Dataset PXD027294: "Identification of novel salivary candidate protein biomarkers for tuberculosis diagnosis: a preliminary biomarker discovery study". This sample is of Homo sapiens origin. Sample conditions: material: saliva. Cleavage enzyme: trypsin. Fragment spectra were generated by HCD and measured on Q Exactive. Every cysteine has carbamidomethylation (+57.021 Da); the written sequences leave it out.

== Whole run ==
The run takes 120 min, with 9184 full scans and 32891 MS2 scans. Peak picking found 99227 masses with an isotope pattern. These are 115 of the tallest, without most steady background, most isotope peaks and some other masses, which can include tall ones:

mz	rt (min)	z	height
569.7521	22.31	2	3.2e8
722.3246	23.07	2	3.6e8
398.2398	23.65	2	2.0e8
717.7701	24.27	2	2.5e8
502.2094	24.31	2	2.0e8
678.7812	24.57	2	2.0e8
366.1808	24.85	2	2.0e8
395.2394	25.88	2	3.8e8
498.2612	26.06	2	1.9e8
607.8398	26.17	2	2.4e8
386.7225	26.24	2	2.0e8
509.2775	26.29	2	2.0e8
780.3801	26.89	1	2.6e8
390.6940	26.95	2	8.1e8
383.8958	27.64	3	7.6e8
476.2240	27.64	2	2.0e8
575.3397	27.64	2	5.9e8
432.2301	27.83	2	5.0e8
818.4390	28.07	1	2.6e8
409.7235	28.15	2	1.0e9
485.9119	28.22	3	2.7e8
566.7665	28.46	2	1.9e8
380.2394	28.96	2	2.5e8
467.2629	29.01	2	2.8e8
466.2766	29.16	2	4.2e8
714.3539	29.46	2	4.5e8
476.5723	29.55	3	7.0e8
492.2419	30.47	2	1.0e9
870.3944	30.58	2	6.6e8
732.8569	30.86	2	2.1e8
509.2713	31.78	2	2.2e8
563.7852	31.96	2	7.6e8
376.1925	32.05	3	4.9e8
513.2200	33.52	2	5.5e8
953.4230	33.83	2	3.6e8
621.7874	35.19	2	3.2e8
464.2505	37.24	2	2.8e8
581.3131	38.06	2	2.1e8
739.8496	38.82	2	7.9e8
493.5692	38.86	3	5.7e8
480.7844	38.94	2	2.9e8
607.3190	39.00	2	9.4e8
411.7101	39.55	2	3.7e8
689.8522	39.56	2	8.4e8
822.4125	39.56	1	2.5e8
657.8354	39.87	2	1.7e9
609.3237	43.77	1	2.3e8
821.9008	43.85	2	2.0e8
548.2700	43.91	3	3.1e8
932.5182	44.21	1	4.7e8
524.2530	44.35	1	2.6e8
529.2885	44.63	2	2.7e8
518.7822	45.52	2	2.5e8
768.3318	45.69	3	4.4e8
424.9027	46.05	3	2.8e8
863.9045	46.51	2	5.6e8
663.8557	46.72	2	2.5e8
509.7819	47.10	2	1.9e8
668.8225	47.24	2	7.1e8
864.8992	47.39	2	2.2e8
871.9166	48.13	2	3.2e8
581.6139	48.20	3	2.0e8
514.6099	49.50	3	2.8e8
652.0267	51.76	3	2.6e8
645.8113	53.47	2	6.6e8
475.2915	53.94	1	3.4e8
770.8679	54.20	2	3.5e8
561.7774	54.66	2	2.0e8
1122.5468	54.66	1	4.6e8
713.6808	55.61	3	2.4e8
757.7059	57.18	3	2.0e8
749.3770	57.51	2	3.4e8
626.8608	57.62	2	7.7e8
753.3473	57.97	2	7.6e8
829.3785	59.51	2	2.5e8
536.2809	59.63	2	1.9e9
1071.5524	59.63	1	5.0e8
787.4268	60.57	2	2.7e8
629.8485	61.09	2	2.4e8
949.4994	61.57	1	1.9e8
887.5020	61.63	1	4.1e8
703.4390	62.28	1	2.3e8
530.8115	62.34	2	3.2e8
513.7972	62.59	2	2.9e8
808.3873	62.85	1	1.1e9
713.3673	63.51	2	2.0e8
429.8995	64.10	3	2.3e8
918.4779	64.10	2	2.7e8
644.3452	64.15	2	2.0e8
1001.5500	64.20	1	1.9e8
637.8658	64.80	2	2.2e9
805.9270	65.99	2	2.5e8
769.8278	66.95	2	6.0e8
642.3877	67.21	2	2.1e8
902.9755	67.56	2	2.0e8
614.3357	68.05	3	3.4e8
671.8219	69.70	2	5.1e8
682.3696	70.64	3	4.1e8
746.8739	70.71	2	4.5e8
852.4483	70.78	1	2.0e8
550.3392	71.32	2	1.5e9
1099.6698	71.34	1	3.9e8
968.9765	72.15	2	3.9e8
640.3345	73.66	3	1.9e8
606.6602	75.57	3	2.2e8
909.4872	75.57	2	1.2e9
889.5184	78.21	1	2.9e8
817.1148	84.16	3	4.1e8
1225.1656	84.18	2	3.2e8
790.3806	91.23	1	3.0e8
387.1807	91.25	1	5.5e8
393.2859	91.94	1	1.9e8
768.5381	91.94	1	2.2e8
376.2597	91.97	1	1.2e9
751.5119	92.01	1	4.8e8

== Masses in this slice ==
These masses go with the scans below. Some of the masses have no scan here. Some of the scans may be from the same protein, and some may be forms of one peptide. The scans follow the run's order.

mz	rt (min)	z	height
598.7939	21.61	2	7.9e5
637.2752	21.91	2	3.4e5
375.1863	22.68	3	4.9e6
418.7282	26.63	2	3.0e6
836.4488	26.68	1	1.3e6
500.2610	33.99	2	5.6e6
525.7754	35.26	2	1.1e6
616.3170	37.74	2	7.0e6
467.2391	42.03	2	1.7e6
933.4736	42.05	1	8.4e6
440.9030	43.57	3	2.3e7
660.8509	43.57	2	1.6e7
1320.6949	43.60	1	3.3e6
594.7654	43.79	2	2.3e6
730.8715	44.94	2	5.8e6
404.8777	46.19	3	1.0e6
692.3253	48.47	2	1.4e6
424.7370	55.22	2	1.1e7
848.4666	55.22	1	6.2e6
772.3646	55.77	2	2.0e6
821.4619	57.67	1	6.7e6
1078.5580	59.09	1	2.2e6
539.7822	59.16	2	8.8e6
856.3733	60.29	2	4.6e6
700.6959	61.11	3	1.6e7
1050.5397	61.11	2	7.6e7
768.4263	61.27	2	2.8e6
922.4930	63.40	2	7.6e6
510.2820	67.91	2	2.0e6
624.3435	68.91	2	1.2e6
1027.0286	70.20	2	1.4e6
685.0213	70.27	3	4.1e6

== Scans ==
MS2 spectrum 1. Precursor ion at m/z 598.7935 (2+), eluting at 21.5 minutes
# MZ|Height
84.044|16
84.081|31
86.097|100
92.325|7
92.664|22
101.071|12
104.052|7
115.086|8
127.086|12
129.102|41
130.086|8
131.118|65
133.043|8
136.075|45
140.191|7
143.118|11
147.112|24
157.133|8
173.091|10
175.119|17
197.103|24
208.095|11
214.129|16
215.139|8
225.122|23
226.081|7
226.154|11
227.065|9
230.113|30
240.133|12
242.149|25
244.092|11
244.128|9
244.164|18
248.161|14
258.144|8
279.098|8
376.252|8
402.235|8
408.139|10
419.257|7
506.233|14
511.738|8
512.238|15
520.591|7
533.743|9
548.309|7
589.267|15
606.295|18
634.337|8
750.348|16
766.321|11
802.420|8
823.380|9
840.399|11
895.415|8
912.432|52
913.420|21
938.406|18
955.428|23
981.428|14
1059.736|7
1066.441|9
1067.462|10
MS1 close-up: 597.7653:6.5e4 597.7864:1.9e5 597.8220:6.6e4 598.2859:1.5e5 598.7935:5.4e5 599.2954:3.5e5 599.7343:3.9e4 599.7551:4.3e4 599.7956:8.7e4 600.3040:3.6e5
Putative peptide: LQDYEEK[Carbamyl]TK (high, 85%)
Source protein: Ezrin (EZR, P15311)
What each peak is:
84.044	immonium E-H2O
84.081	immonium K-NH3
86.097	immonium L/I
101.071	immonium Q
129.102	y1-H2O
130.086	y1-NH3
136.075	immonium Y
147.112	y1
225.122	b2-NH3
242.149	b2
248.161	y2
402.235	y3-NH3
408.139	int. DYE
419.257	y3
533.743	y8-NH3^2
548.309	y4
823.380	y6-NH3
840.399	y6
938.406	y7-NH3
955.428	y7

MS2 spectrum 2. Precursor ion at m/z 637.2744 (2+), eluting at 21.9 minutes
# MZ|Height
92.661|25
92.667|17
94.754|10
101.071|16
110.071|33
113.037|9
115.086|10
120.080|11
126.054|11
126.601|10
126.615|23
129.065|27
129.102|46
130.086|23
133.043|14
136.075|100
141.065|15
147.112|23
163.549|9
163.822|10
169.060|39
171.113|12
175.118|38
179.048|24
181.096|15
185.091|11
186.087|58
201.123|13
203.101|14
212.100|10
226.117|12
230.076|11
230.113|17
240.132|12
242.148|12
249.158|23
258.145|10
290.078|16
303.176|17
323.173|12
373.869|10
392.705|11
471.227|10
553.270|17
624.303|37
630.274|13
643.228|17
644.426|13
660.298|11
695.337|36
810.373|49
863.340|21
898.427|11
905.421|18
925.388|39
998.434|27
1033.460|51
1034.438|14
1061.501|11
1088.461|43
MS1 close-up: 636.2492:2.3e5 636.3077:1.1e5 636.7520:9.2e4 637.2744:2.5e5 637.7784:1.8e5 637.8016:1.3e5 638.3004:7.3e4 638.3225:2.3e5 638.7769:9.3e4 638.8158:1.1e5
Putative peptide: GQYDDAASYQR (very high, 99%)
Source protein: Glucose-6-phosphate 1-dehydrogenase (G6PD, P11413)
What each peak is:
101.071	immonium Q
136.075	immonium Y
169.060	b2-NH3
175.118	y1
186.087	b2
230.113	int. AAS
303.176	y2
553.270	y4
624.303	y5
695.337	y6
810.373	y7
925.388	y8
1088.461	y9

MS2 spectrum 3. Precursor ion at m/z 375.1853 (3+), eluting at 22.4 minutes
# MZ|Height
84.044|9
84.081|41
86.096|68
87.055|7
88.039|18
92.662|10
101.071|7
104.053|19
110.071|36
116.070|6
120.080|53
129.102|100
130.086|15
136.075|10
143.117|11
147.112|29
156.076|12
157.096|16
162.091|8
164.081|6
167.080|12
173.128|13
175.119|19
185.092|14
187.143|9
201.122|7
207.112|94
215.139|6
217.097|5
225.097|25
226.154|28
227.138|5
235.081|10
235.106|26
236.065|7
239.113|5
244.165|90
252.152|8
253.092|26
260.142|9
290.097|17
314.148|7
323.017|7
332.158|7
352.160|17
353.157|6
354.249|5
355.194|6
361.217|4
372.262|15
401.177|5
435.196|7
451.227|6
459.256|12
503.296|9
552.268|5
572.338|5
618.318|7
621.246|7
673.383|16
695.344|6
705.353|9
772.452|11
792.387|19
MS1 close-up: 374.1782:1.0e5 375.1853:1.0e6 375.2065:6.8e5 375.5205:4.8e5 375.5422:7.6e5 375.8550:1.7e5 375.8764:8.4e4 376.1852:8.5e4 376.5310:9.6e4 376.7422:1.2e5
Putative peptide: PSFSSDMKPK (very high, 99%)
Source protein: Liver carboxylesterase 1 (CES1, P23141)
What each peak is:
84.081	immonium K-NH3
88.039	immonium D
104.053	immonium M
120.080	immonium F
129.102	y1-H2O
130.086	y1-NH3
147.112	y1
157.096	a2
167.080	b2-H2O
185.092	b2
226.154	y2-H2O
227.138	y2-NH3
244.165	y2
252.152	y4^2
290.097	int. SSD
314.148	b3-H2O
332.158	b3
354.249	y3-H2O
372.262	y3
401.177	b4-H2O
503.296	y4
618.318	y5
621.246	b6
705.353	y6
792.387	y7

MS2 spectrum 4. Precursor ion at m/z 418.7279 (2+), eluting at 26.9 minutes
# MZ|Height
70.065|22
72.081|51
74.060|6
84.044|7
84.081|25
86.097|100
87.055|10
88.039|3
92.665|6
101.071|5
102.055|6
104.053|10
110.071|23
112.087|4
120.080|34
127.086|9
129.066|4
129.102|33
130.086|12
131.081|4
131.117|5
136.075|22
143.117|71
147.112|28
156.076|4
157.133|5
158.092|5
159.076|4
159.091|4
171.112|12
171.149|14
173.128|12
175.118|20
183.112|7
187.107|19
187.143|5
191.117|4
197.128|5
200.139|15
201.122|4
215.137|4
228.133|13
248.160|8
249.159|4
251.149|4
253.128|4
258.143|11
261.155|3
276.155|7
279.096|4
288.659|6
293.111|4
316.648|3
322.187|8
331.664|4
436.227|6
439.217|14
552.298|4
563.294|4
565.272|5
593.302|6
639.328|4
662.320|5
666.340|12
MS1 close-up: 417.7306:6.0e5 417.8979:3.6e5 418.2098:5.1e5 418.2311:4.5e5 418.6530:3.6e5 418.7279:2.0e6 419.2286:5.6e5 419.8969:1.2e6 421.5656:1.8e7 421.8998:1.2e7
Putative peptide: GLNIYEK (very high, 99%)
Source protein: Ezrin (EZR, P15311)
What each peak is:
84.044	immonium E-H2O
84.081	immonium K-NH3
86.097	immonium L/I
87.055	immonium N
102.055	immonium E
129.102	y1-H2O
130.086	y1-NH3
136.075	immonium Y
143.117	a2
147.112	y1
171.112	b2
258.143	y2-H2O
276.155	y2
439.217	y3
552.298	y4
666.340	y5

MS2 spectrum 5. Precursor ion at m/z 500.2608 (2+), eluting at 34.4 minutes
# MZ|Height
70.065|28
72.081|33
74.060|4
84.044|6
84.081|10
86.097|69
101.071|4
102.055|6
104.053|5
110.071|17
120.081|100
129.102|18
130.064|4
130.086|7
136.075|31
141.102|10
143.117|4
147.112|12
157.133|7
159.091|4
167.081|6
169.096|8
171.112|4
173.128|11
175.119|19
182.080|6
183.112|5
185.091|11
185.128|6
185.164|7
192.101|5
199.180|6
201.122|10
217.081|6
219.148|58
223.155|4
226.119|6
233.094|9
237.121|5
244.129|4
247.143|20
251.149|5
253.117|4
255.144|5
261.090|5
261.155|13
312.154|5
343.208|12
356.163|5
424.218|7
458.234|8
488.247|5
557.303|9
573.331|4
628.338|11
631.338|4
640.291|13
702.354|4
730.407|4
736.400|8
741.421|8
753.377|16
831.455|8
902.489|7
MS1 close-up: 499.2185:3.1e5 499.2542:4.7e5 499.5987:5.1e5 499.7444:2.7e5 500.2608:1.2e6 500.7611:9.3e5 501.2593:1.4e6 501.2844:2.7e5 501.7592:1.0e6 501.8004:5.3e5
Putative peptide: FVISEYNK (moderate, 80%)
Source protein: Cystatin-SA (CST2, P09228), if the peptide is right
What each peak is:
72.081	immonium V
84.044	immonium E-H2O
84.081	immonium K-NH3
86.097	immonium L/I
102.055	immonium E
120.081	immonium F
129.102	y1-H2O
130.086	y1-NH3
136.075	immonium Y
147.112	y1
173.128	int. IS-CO
183.112	int. IS-H2O
201.122	int. IS
217.081	int. SE
219.148	a2
244.129	y2-NH3
247.143	b2
261.155	y2
424.218	y3
640.291	y5
753.377	y6

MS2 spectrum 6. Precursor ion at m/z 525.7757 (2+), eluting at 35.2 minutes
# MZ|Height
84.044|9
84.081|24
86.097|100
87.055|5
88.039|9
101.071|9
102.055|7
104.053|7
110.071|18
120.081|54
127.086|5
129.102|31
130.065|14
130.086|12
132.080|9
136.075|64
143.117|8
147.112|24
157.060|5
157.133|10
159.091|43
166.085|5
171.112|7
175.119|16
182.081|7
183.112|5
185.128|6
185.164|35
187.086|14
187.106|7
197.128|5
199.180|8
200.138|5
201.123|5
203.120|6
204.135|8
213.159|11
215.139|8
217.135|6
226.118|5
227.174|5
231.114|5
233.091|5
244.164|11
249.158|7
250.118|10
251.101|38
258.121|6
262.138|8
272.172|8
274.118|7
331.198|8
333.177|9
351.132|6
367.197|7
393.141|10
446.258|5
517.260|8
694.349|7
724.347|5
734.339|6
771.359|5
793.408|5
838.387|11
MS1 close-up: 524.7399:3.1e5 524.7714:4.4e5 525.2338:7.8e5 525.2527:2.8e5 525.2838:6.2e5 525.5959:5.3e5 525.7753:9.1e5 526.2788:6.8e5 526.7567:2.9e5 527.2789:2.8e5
Putative peptide: VLNDYLADK (high, 90%)
Source protein: Elongation factor 1-beta (EEF1B2, P24534)
What each peak is:
84.081	immonium K-NH3
86.097	immonium L/I
87.055	immonium N
88.039	immonium D
129.102	y1-H2O
130.086	y1-NH3
136.075	immonium Y
147.112	y1
185.164	a2
213.159	b2
262.138	y2
333.177	y3
393.141	int. NDY
446.258	y4
517.260	prec-NH3^2
724.347	y6
838.387	y7

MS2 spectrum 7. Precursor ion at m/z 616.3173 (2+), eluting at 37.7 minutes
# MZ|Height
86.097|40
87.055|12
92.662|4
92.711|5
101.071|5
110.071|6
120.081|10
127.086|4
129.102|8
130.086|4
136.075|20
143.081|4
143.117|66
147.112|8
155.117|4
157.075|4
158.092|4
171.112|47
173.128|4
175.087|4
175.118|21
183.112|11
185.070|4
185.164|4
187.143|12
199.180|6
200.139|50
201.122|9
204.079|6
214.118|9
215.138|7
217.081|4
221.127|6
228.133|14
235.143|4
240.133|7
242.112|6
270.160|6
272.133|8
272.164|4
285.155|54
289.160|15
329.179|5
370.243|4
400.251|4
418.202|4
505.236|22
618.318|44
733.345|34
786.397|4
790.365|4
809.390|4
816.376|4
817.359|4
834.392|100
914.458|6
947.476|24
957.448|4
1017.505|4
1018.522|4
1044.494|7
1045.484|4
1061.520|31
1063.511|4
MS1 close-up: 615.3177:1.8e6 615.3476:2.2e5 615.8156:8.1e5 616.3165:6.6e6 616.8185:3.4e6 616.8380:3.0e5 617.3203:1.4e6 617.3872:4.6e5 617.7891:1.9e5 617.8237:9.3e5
Putative peptide: AVNITDLSENR (very high, 99%)
Source protein: Interleukin-1 receptor antagonist protein (IL1RN, P18510)
What each peak is:
86.097	immonium L/I
87.055	immonium N
143.117	a2
158.092	y1-NH3
171.112	b2
173.128	int. LS-CO
175.118	y1
183.112	int. LS-H2O
187.143	int. IT-CO
200.139	int. NI-CO
201.122	int. LS
214.118	int. VN
215.138	int. IT
217.081	int. TD
228.133	int. NI
272.133	y2-NH3
285.155	b3
289.160	y2
329.179	int. NIT
418.202	y3
505.236	y4
618.318	y5
733.345	y6
816.376	y7-H2O
817.359	y7-NH3
834.392	y7
947.476	y8
1044.494	y9-NH3
1061.520	y9

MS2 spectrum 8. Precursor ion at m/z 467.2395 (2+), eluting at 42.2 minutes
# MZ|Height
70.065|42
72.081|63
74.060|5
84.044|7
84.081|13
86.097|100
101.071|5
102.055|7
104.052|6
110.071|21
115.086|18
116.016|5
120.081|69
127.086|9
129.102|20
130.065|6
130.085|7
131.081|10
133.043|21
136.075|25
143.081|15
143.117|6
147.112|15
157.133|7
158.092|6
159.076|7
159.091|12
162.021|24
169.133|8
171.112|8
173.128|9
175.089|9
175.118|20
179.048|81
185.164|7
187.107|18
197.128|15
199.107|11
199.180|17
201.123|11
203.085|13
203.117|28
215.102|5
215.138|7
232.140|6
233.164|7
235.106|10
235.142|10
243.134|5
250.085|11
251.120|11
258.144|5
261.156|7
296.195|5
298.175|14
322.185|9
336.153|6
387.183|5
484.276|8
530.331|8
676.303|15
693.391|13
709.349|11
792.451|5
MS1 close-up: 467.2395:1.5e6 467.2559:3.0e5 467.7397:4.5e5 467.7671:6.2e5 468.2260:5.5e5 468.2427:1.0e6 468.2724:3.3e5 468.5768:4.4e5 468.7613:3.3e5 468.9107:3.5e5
Putative peptide: TPVVSISAC (very high, 98%)
Source protein: BPI fold-containing family B member 2 (BPIFB2, Q8N4F0)
What each peak is:
70.065	immonium P
72.081	immonium V
74.060	a1
86.097	immonium L/I
133.043	immonium C(cam)
171.112	a2
179.048	y1
199.107	b2
250.085	y2
296.195	int. PVV
298.175	b3
484.276	b5

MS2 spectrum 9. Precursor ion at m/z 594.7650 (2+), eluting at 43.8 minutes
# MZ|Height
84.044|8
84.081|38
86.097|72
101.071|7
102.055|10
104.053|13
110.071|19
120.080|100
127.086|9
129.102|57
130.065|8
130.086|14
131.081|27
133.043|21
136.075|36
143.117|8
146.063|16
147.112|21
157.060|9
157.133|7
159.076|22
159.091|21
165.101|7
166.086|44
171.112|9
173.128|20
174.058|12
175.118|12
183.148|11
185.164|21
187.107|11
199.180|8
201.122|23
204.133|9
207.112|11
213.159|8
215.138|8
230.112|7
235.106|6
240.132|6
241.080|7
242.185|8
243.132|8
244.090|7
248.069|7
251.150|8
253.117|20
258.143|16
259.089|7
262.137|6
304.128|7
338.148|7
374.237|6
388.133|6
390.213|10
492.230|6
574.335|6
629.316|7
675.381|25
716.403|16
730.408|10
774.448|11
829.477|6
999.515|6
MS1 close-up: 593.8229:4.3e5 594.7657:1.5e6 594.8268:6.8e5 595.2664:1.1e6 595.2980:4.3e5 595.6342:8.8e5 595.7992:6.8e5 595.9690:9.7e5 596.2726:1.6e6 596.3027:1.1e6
Putative peptide: LKEEEFCSF (low, 60%)
Source protein: Cystatin-D (CST5, P28325), if the peptide is right
What each peak is:
84.044	immonium E-H2O
84.081	immonium K-NH3
86.097	immonium L/I
102.055	immonium E
120.080	immonium F
133.043	immonium C(cam)
166.086	y1
235.106	y2-H2O
242.185	b2
253.117	y2
388.133	int. EEE
629.316	b5

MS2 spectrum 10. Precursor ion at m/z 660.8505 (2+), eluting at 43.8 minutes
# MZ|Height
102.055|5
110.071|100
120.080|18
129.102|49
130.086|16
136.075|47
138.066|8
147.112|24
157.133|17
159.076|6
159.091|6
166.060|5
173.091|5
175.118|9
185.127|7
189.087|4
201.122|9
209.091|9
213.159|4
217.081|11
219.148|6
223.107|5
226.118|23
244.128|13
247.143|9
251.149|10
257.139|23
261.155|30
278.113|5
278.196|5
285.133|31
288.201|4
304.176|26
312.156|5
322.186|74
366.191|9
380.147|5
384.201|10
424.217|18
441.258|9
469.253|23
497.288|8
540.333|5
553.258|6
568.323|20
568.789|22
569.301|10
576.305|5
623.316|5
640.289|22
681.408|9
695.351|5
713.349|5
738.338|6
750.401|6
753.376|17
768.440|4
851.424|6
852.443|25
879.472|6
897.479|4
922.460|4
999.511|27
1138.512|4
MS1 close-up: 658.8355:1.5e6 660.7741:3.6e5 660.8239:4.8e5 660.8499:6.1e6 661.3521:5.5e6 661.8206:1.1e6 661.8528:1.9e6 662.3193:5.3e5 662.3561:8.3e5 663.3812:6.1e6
Putative peptide: ALHFVISEYNK (very high, 99%)
Source protein: Cystatin-SA (CST2, P09228)
What each peak is:
102.055	immonium E
110.071	immonium H
120.080	immonium F
129.102	y1-H2O
130.086	y1-NH3
136.075	immonium Y
147.112	y1
157.133	a2
185.127	b2
189.087	int. SE-CO
201.122	int. IS
213.159	int. VI
217.081	int. SE
219.148	int. FV-CO
244.128	y2-NH3
247.143	int. FV
251.149	int. LH
257.139	int. HF-CO
261.155	y2
278.113	int. YN
285.133	int. HF
304.176	b3-H2O
322.186	b3
384.201	int. HFV
424.217	y3
441.258	a4
469.253	b4
497.288	int. LHFV
553.258	y4
568.323	b5
568.789	y9^2
640.289	y5
681.408	b6
753.376	y6
768.440	b7
852.443	y7
879.472	b8-H2O
897.479	b8
999.511	y8

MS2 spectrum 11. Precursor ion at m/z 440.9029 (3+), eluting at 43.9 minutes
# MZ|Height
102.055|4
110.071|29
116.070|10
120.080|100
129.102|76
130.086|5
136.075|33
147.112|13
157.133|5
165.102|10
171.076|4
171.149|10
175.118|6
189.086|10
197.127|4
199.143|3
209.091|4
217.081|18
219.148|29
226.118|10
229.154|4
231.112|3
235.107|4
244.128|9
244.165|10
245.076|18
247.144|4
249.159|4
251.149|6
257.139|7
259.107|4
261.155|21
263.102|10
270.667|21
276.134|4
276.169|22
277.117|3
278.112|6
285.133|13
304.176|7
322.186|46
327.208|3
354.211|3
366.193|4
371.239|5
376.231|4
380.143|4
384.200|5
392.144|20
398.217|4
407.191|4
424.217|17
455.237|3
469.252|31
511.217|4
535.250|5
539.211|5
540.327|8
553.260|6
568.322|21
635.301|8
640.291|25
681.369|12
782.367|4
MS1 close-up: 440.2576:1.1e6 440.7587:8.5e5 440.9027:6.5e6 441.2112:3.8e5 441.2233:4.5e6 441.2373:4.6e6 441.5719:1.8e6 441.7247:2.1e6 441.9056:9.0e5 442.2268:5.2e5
Same neutral mass as scan 10, in a different charge state and at about the same time. Recurring here: that scan's b3, b4, b5, y1, y2, y3, y4 and y5.
Putative peptide: ALHFVISEYNK (very high, 99%)
Source protein: Cystatin-SA (CST2, P09228)
What each peak is:
102.055	immonium E
110.071	immonium H
120.080	immonium F
129.102	y1-H2O
130.086	y1-NH3
136.075	immonium Y
147.112	y1
157.133	a2
189.086	int. SE-CO
217.081	int. SE
219.148	int. FV-CO
244.128	y2-NH3
247.144	int. FV
251.149	int. LH
257.139	int. HF-CO
261.155	y2
278.112	int. YN
285.133	int. HF
304.176	b3-H2O
322.186	b3
380.143	int. SEY
384.200	int. HFV
398.217	int. LHF
407.191	y3-NH3
424.217	y3
469.252	b4
535.250	y4-H2O
540.327	a5
553.260	y4
568.322	b5
640.291	y5

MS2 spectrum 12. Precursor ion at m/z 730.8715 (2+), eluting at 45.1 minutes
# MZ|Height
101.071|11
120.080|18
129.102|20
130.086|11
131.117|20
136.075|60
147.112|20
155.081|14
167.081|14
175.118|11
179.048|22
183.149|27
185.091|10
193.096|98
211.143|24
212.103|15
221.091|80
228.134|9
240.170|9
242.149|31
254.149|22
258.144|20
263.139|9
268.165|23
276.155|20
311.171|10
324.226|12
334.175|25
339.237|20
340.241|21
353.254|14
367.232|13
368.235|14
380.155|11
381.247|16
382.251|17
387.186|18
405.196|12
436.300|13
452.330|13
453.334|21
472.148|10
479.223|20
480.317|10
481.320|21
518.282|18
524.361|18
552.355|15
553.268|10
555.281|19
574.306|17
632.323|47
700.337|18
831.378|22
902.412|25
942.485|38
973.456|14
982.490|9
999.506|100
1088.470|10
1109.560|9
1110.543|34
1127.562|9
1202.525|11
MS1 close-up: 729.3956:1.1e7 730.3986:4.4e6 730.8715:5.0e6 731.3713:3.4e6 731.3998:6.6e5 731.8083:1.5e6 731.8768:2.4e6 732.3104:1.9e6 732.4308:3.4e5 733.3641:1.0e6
Putative peptide: GYLQGPNVNLEEK (very high, 99%)
Source protein: Interleukin-1 receptor antagonist protein (IL1RN, P18510)
What each peak is:
101.071	immonium Q
129.102	y1-H2O
130.086	y1-NH3
136.075	immonium Y
147.112	y1
155.081	int. GP
193.096	a2
212.103	int. PN
221.091	b2
228.134	int. NL
242.149	int. LQ
258.144	y2-H2O
276.155	y2
311.171	int. PNV
334.175	b3
387.186	y3-H2O
405.196	y3
518.282	y4
555.281	y10-H2O^2
632.323	y5
942.485	y8
999.506	y9
1109.560	y10-H2O
1110.543	y10-NH3
1127.562	y10

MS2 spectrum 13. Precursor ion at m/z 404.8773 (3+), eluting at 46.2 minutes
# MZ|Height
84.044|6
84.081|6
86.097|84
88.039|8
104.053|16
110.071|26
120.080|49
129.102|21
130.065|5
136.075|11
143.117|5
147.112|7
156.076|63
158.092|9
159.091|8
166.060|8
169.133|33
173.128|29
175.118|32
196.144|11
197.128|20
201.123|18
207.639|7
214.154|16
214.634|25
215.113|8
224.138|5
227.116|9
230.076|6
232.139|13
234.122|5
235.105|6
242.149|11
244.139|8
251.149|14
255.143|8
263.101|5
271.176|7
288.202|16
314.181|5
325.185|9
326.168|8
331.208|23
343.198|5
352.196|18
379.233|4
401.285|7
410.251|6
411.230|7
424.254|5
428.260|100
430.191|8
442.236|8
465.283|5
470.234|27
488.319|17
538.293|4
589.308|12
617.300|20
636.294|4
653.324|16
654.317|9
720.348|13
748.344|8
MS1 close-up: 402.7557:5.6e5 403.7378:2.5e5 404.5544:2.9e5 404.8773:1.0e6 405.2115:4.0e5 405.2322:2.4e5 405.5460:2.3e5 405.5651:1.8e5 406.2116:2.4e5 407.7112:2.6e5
Putative peptide: SRPEFMLPVH (very high, 99%)
Source protein: Glycogen phosphorylase, liver form (PYGL, P06737)
What each peak is:
84.044	immonium E-H2O
86.097	immonium L/I
104.053	immonium M
110.071	immonium H
120.080	immonium F
156.076	y1
227.116	b2-NH3
244.139	b2
255.143	y2
352.196	y3
442.236	a4
465.283	y4
470.234	b4
589.308	a5
617.300	b5
720.348	a6
748.344	b6

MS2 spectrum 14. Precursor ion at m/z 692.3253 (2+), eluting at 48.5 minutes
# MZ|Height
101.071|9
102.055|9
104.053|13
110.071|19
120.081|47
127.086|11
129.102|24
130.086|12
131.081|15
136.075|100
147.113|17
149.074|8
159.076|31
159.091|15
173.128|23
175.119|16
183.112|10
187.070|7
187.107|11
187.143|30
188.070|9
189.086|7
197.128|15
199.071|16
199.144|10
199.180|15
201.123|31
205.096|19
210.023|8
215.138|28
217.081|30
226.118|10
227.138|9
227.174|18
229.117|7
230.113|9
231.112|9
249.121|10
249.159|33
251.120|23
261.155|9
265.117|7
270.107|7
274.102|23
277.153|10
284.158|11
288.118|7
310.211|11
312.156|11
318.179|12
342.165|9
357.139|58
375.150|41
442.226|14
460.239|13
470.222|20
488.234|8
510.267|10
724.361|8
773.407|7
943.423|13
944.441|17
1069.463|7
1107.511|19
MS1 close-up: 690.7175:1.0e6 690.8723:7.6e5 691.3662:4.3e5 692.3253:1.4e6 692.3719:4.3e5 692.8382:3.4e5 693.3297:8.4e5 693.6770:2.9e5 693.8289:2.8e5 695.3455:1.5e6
Putative peptide: YIYGYVDATYR (low, 60%)
Source protein: Proteasome subunit beta type-6 (PSMB6, P28072), if the peptide is right
What each peak is:
136.075	immonium Y
175.119	y1
249.159	a2
277.153	b2
510.267	y4
724.361	y6
944.441	y8
1107.511	y9

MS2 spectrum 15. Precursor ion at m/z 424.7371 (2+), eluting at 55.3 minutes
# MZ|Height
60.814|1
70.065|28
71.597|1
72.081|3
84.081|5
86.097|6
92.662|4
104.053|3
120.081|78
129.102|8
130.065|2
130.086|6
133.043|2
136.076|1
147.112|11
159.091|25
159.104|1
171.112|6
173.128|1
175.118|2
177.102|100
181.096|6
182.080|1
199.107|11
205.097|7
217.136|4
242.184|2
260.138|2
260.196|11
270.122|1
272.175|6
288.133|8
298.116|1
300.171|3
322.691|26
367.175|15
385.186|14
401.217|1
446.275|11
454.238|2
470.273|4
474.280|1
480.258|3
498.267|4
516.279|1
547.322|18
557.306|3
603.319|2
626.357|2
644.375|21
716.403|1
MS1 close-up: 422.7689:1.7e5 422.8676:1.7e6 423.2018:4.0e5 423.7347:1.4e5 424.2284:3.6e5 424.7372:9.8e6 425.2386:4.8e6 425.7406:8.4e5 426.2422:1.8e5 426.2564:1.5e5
Putative peptide: GFPTWLK (very high, 99%)
Source protein: Ezrin (EZR, P15311)
What each peak is:
70.065	immonium P
84.081	immonium K-NH3
86.097	immonium L/I
120.081	immonium F
129.102	y1-H2O
130.086	y1-NH3
147.112	y1
159.091	immonium W
171.112	int. PT-CO
177.102	a2
181.096	int. PT-H2O
199.107	int. PT
205.097	b2
242.184	y2-H2O
260.138	int. TW-CO
260.196	y2
270.122	int. TW-H2O
272.175	int. WL-CO
288.133	int. TW
300.171	int. WL
322.691	y5^2
385.186	b4-H2O
401.217	int. TWL
446.275	y3
498.267	int. PTWL
547.322	y4
644.375	y5

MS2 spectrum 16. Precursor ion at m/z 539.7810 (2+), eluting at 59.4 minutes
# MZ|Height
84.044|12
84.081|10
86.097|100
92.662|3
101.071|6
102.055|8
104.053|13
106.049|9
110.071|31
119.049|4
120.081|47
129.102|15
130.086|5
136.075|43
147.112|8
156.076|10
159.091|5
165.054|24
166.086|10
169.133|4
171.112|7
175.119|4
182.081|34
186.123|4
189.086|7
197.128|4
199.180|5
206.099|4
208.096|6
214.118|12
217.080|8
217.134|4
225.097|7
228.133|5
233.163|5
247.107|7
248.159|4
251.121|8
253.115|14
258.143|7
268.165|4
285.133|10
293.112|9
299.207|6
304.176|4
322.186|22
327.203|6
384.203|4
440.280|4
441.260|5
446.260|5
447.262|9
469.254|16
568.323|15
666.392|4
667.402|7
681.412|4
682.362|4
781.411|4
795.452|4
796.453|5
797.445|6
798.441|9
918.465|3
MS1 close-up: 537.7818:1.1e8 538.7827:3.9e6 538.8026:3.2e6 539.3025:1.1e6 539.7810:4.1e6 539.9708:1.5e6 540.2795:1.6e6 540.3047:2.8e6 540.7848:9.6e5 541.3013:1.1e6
Against scan 10, this peptide measures about 242.14 Da lighter. Shared peaks include that scan's b3, b4, b5 and b6. Shifted by that mass: scan 10's y3 to 182.081 (y1 here).
Putative peptide: ALHFVISEY (very high, 98%)
Source protein: Cystatin-SA (CST2, P09228)
What each peak is:
84.044	immonium E-H2O
86.097	immonium L/I
102.055	immonium E
110.071	immonium H
120.081	immonium F
136.075	immonium Y
182.081	y1
189.086	int. SE-CO
217.080	int. SE
285.133	int. HF
293.112	y2-H2O
304.176	b3-H2O
322.186	b3
384.203	int. HFV
441.260	a4
447.262	int. FVIS
469.254	b4
568.323	b5
681.412	b6

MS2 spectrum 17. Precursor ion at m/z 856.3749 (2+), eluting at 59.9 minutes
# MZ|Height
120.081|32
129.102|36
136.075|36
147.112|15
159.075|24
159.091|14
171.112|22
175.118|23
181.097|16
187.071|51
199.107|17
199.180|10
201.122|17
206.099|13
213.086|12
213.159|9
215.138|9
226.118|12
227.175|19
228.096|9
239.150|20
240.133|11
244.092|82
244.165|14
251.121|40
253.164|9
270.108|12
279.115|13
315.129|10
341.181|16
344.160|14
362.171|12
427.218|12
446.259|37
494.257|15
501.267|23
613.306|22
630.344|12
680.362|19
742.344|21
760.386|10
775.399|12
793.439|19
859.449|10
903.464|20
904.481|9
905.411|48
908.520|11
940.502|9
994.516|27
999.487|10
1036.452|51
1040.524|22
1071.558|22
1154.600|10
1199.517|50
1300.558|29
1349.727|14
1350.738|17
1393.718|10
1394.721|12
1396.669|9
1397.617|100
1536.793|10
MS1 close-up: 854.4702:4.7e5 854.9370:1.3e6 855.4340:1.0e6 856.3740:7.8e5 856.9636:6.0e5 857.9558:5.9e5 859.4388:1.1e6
Putative peptide: DAGAPTYMYEFQYR (very high, 99%)
Source protein: Liver carboxylesterase 1 (CES1, P23141)
What each peak is:
120.081	immonium F
136.075	immonium Y
159.075	a2
171.112	int. PT-CO
175.118	y1
181.097	int. PT-H2O
187.071	b2
199.107	int. PT
226.118	int. GAP
244.092	b3
315.129	b4
344.160	int. PTY-H2O
362.171	int. PTY
613.306	y4
742.344	y5
905.411	y6
1036.452	y7
1199.517	y8
1300.558	y9
1397.617	y10

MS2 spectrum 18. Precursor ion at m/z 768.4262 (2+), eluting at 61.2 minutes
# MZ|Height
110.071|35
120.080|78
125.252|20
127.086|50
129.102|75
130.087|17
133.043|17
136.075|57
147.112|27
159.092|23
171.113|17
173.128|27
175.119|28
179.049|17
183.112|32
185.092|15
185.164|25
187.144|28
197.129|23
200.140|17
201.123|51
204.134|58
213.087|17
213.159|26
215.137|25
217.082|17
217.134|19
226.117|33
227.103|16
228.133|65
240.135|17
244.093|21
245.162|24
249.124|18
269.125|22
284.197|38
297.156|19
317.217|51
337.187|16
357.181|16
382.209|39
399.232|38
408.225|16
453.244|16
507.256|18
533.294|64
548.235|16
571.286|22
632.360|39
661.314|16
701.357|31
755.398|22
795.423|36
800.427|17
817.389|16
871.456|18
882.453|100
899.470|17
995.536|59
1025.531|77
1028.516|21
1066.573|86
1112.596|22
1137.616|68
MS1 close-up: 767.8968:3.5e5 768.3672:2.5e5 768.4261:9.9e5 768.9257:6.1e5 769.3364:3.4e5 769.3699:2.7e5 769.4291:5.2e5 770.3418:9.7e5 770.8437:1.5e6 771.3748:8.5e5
Putative peptide: LNK[Carbamyl]AALSYVSEIGK (high, 90%)
Source protein: BPI fold-containing family B member 2 (BPIFB2, Q8N4F0)
What each peak is:
129.102	y1-H2O
130.087	y1-NH3
136.075	immonium Y
147.112	y1
171.113	int. IG
173.128	int. LS-CO
183.112	int. LS-H2O
200.140	a2
201.123	int. LS
204.134	y2
217.082	int. SE
228.133	b2
317.217	y3
382.209	b3-NH3
399.232	b3
453.244	b4-NH3
533.294	y5
632.360	y6
795.423	y7
882.453	y8
995.536	y9
1066.573	y10
1137.616	y11

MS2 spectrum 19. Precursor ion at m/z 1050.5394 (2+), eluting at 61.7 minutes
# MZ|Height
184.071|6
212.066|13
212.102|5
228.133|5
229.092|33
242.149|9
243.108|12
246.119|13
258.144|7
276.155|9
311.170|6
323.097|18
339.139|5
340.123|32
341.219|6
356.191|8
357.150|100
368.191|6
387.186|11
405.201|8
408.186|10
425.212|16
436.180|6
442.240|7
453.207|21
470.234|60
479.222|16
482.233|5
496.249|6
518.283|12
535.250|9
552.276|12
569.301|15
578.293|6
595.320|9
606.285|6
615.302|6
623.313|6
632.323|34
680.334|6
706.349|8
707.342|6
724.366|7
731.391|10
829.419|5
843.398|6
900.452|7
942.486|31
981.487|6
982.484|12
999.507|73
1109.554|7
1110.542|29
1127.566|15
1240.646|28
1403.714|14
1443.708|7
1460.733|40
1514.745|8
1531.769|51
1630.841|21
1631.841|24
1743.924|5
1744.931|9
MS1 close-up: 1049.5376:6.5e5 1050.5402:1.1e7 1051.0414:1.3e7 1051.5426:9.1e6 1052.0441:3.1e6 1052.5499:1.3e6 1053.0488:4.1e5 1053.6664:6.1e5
Compared with scan 12, the neutral mass is about 639.34 Da heavier. Shared peaks include scan 12's y2, y3, y4, y5, y8, y9 and y10.
Putative peptide: NNQLVAGYLQGPNVNLEEK (very high, 99%)
Source protein: Interleukin-1 receptor antagonist protein (IL1RN, P18510)
What each peak is:
212.066	b2-NH3
212.102	int. PN
228.133	int. NL
229.092	b2
242.149	int. QL
243.108	int. NQ
258.144	y2-H2O
276.155	y2
311.170	int. PNV
339.139	b3-H2O
340.123	b3-NH3
341.219	int. QLV
356.191	int. NQL
357.150	b3
368.191	int. GPNV
387.186	y3-H2O
405.201	y3
425.212	int. PNVN
442.240	a4
453.207	b4-NH3
470.234	b4
518.283	y4
552.276	b5-NH3
569.301	b5
615.302	y5-NH3
623.313	b6-NH3
632.323	y5
680.334	b7-NH3
731.391	y6
843.398	b8-NH3
942.486	y8
982.484	y9-NH3
999.507	y9
1109.554	y10-H2O
1110.542	y10-NH3
1127.566	y10
1240.646	y11
1403.714	y12
1443.708	y13-NH3
1460.733	y13
1514.745	y14-NH3
1531.769	y14
1630.841	y15
1631.841	y15+i
1743.924	y16
1744.931	y16+i

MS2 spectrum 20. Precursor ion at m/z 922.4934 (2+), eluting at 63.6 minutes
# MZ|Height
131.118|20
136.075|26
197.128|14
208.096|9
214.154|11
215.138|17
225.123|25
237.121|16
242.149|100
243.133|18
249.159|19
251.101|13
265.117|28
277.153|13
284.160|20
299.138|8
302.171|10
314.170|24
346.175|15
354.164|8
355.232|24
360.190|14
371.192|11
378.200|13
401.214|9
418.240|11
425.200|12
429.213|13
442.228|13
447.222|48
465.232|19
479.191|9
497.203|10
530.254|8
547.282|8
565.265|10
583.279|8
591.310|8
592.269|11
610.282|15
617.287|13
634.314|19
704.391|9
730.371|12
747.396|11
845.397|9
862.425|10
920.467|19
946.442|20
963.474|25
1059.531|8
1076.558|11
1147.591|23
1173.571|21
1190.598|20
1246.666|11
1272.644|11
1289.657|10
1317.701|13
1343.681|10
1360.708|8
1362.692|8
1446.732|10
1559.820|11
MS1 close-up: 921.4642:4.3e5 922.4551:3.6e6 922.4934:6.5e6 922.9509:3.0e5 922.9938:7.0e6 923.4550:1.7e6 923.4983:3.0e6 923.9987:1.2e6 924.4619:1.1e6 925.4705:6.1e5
Putative peptide: LQLEAVNITDLSEN[Deamidated]RK (moderate, 80%) or LQLEAVNITDLSENR[Deamidated]K (very low, 10%)
Same sequence; the site is what is uncertain.
Source protein: Interleukin-1 receptor antagonist protein (IL1RN, P18510)
What each peak is, assuming the first:
197.128	int. IT-H2O
214.154	a2
215.138	int. IT
225.123	b2-NH3
242.149	b2
243.133	int. LE
314.170	int. LEA
355.232	b3
371.192	int. QLE
401.214	y3-NH3
418.240	y3
442.228	int. QLEA
530.254	y4-NH3
547.282	y4
617.287	y5-NH3
634.314	y5
730.371	y6-NH3
747.396	y6
845.397	y7-NH3
862.425	y7
946.442	y8-NH3
963.474	y8
1059.531	y9-NH3
1076.558	y9
1173.571	y10-NH3
1190.598	y10
1272.644	y11-NH3
1289.657	y11
1343.681	y12-NH3
1360.708	y12

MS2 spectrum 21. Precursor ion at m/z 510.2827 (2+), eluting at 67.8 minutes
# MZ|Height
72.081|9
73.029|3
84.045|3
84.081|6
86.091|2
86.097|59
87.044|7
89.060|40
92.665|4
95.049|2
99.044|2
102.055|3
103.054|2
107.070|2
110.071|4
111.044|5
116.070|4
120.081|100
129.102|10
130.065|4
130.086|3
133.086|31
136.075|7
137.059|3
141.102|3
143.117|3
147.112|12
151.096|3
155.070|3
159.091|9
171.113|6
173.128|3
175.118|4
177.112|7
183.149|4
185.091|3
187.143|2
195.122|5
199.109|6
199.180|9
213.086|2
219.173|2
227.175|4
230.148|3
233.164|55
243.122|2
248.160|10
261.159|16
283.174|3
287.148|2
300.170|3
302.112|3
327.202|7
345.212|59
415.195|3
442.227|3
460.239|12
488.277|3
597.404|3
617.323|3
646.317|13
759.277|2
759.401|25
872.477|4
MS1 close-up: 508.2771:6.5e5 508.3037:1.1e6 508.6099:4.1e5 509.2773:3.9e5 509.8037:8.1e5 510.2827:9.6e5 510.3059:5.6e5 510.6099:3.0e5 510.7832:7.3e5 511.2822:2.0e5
Putative peptide: FLLWDPTK (very high, 99%)
Source protein: Flavin reductase (NADPH) (BLVRB, P30043)
What each peak is:
84.081	immonium K-NH3
86.097	immonium L/I
120.081	immonium F
129.102	y1-H2O
130.086	y1-NH3
147.112	y1
159.091	immonium W
185.091	int. DP-CO
199.180	int. LL-CO
213.086	int. DP
227.175	int. LL
230.148	y2-H2O
233.164	a2
248.160	y2
261.159	b2
300.170	int. LW
302.112	int. WD
327.202	y3-H2O
345.212	y3
415.195	int. LWD
442.227	y4-H2O
460.239	y4
646.317	y5
759.401	y6
872.477	y7

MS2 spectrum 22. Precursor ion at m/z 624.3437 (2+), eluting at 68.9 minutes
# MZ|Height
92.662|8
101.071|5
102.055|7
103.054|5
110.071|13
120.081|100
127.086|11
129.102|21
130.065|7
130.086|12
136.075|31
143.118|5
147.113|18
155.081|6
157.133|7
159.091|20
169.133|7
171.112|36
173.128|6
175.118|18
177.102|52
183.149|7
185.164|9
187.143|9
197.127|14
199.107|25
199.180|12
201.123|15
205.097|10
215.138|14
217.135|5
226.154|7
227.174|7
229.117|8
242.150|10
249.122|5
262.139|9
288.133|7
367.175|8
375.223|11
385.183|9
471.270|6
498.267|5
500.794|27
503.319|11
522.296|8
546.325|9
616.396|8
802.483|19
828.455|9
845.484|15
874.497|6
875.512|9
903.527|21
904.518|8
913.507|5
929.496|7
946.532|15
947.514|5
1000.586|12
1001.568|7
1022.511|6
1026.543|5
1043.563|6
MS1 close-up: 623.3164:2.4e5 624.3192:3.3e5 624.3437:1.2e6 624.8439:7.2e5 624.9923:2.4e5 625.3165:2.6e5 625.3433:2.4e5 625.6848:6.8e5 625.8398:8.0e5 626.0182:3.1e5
Putative peptide: [Carbamyl]-GFPTWLKLDK (low, 60%) or GFPTWLK[Carbamyl]LDK (very low, 20%)
Same sequence; the site is what is uncertain.
Source protein: Ezrin (EZR, P15311), if the peptide is right
What each peak is, assuming the first:
120.081	immonium F
129.102	y1-H2O
130.086	y1-NH3
147.113	y1
159.091	immonium W
262.139	y2
375.223	y3
498.267	int. PTWL
500.794	y8^2
503.319	y4
616.396	y5
802.483	y6
903.527	y7
1000.586	y8

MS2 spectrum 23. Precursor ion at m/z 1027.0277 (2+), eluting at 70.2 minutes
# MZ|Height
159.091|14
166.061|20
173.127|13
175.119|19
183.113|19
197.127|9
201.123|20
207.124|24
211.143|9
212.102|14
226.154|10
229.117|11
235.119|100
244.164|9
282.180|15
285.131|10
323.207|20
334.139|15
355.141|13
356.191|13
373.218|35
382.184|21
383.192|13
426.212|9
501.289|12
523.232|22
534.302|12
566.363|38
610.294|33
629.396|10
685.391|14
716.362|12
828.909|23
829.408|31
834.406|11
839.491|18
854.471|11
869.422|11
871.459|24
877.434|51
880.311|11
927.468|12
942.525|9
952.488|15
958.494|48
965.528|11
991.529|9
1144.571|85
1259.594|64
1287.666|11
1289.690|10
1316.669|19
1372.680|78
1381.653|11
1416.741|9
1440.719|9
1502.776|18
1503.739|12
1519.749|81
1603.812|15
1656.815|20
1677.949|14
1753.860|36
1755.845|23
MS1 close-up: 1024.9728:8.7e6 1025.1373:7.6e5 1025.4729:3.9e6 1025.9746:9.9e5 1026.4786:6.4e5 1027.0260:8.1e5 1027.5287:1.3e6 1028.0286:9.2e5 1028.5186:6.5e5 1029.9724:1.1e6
Putative peptide: VTVPHFLDWSGEALQPTR (very high, 99%)
Source protein: BPI fold-containing family B member 2 (BPIFB2, Q8N4F0)
What each peak is:
159.091	immonium W
173.127	a2
175.119	y1
183.113	b2-H2O
197.127	int. VP
201.123	b2
207.124	int. PH-CO
229.117	int. LD
235.119	int. PH
282.180	b3-H2O
285.131	int. HF
356.191	y3-NH3
373.218	y3
382.184	int. PHF
534.302	b5
610.294	int. PHFLD
685.391	y6
828.909	y14^2
829.408	y14^2+i
871.459	y8
877.434	y15^2
958.494	y9
1144.571	y10
1259.594	y11
1372.680	y12
1519.749	y13
1656.815	y14
1753.860	y15

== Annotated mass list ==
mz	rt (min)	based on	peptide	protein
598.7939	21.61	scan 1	LQDYEEK[Carbamyl]TK	EZR
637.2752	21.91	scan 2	GQYDDAASYQR	G6PD
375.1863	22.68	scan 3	PSFSSDMKPK	CES1
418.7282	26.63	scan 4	GLNIYEK	EZR
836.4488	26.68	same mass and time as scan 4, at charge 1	GLNIYEK	EZR
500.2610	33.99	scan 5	FVISEYNK (uncertain)	CST2, if the peptide is right
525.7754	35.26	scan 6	VLNDYLADK	EEF1B2
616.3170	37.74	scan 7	AVNITDLSENR	IL1RN
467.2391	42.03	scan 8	TPVVSISAC	BPIFB2
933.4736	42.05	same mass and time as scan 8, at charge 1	TPVVSISAC	BPIFB2
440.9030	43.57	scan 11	ALHFVISEYNK	CST2
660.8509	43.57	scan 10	ALHFVISEYNK	CST2
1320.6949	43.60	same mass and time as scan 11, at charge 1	ALHFVISEYNK	CST2
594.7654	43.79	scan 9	LKEEEFCSF (uncertain)	CST5, if the peptide is right
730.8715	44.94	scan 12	GYLQGPNVNLEEK	IL1RN
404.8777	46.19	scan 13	SRPEFMLPVH	PYGL
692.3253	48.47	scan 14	YIYGYVDATYR (uncertain)	PSMB6, if the peptide is right
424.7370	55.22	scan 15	GFPTWLK	EZR
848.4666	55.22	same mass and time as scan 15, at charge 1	GFPTWLK	EZR
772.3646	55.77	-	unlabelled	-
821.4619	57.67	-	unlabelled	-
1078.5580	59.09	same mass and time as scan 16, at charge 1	ALHFVISEY	CST2
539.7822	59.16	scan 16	ALHFVISEY	CST2
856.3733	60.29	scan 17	DAGAPTYMYEFQYR	CES1
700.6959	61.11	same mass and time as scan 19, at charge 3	NNQLVAGYLQGPNVNLEEK	IL1RN
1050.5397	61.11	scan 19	NNQLVAGYLQGPNVNLEEK	IL1RN
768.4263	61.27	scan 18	LNK[Carbamyl]AALSYVSEIGK	BPIFB2
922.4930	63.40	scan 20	LQLEAVNITDLSEN[Deamidated]RK (site uncertain)	IL1RN
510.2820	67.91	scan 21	FLLWDPTK	BLVRB
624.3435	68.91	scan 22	[Carbamyl]-GFPTWLKLDK (uncertain)	EZR, if the peptide is right
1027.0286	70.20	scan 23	VTVPHFLDWSGEALQPTR	BPIFB2
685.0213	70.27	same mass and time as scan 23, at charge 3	VTVPHFLDWSGEALQPTR	BPIFB2

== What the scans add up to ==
- Scans 1, 4 and 15: 3 peptides of Ezrin (EZR, P15311). These scans cover residues 54-60, 224-230 and 351-359 of its 586 residues. Scan 22 may belong here too.
- Scans 3 and 17: 2 peptides of Liver carboxylesterase 1 (CES1, P23141). These scans cover residues 439-462 of its 567 residues.
- Scans 7, 12, 19 and 20: 4 peptides of Interleukin-1 receptor antagonist protein (IL1RN, P18510). These scans cover residues 52-70 and 103-118 of its 177 residues.
- Scans 8, 18 and 23: 3 peptides of BPI fold-containing family B member 2 (BPIFB2, Q8N4F0). These scans cover residues 29-42, 51-68 and 129-137 of its 458 residues.
- Scans 10, 11 and 16: 2 peptides of Cystatin-SA (CST2, P09228). These scans cover residues 47-57 of its 141 residues. Scan 5 may belong here too.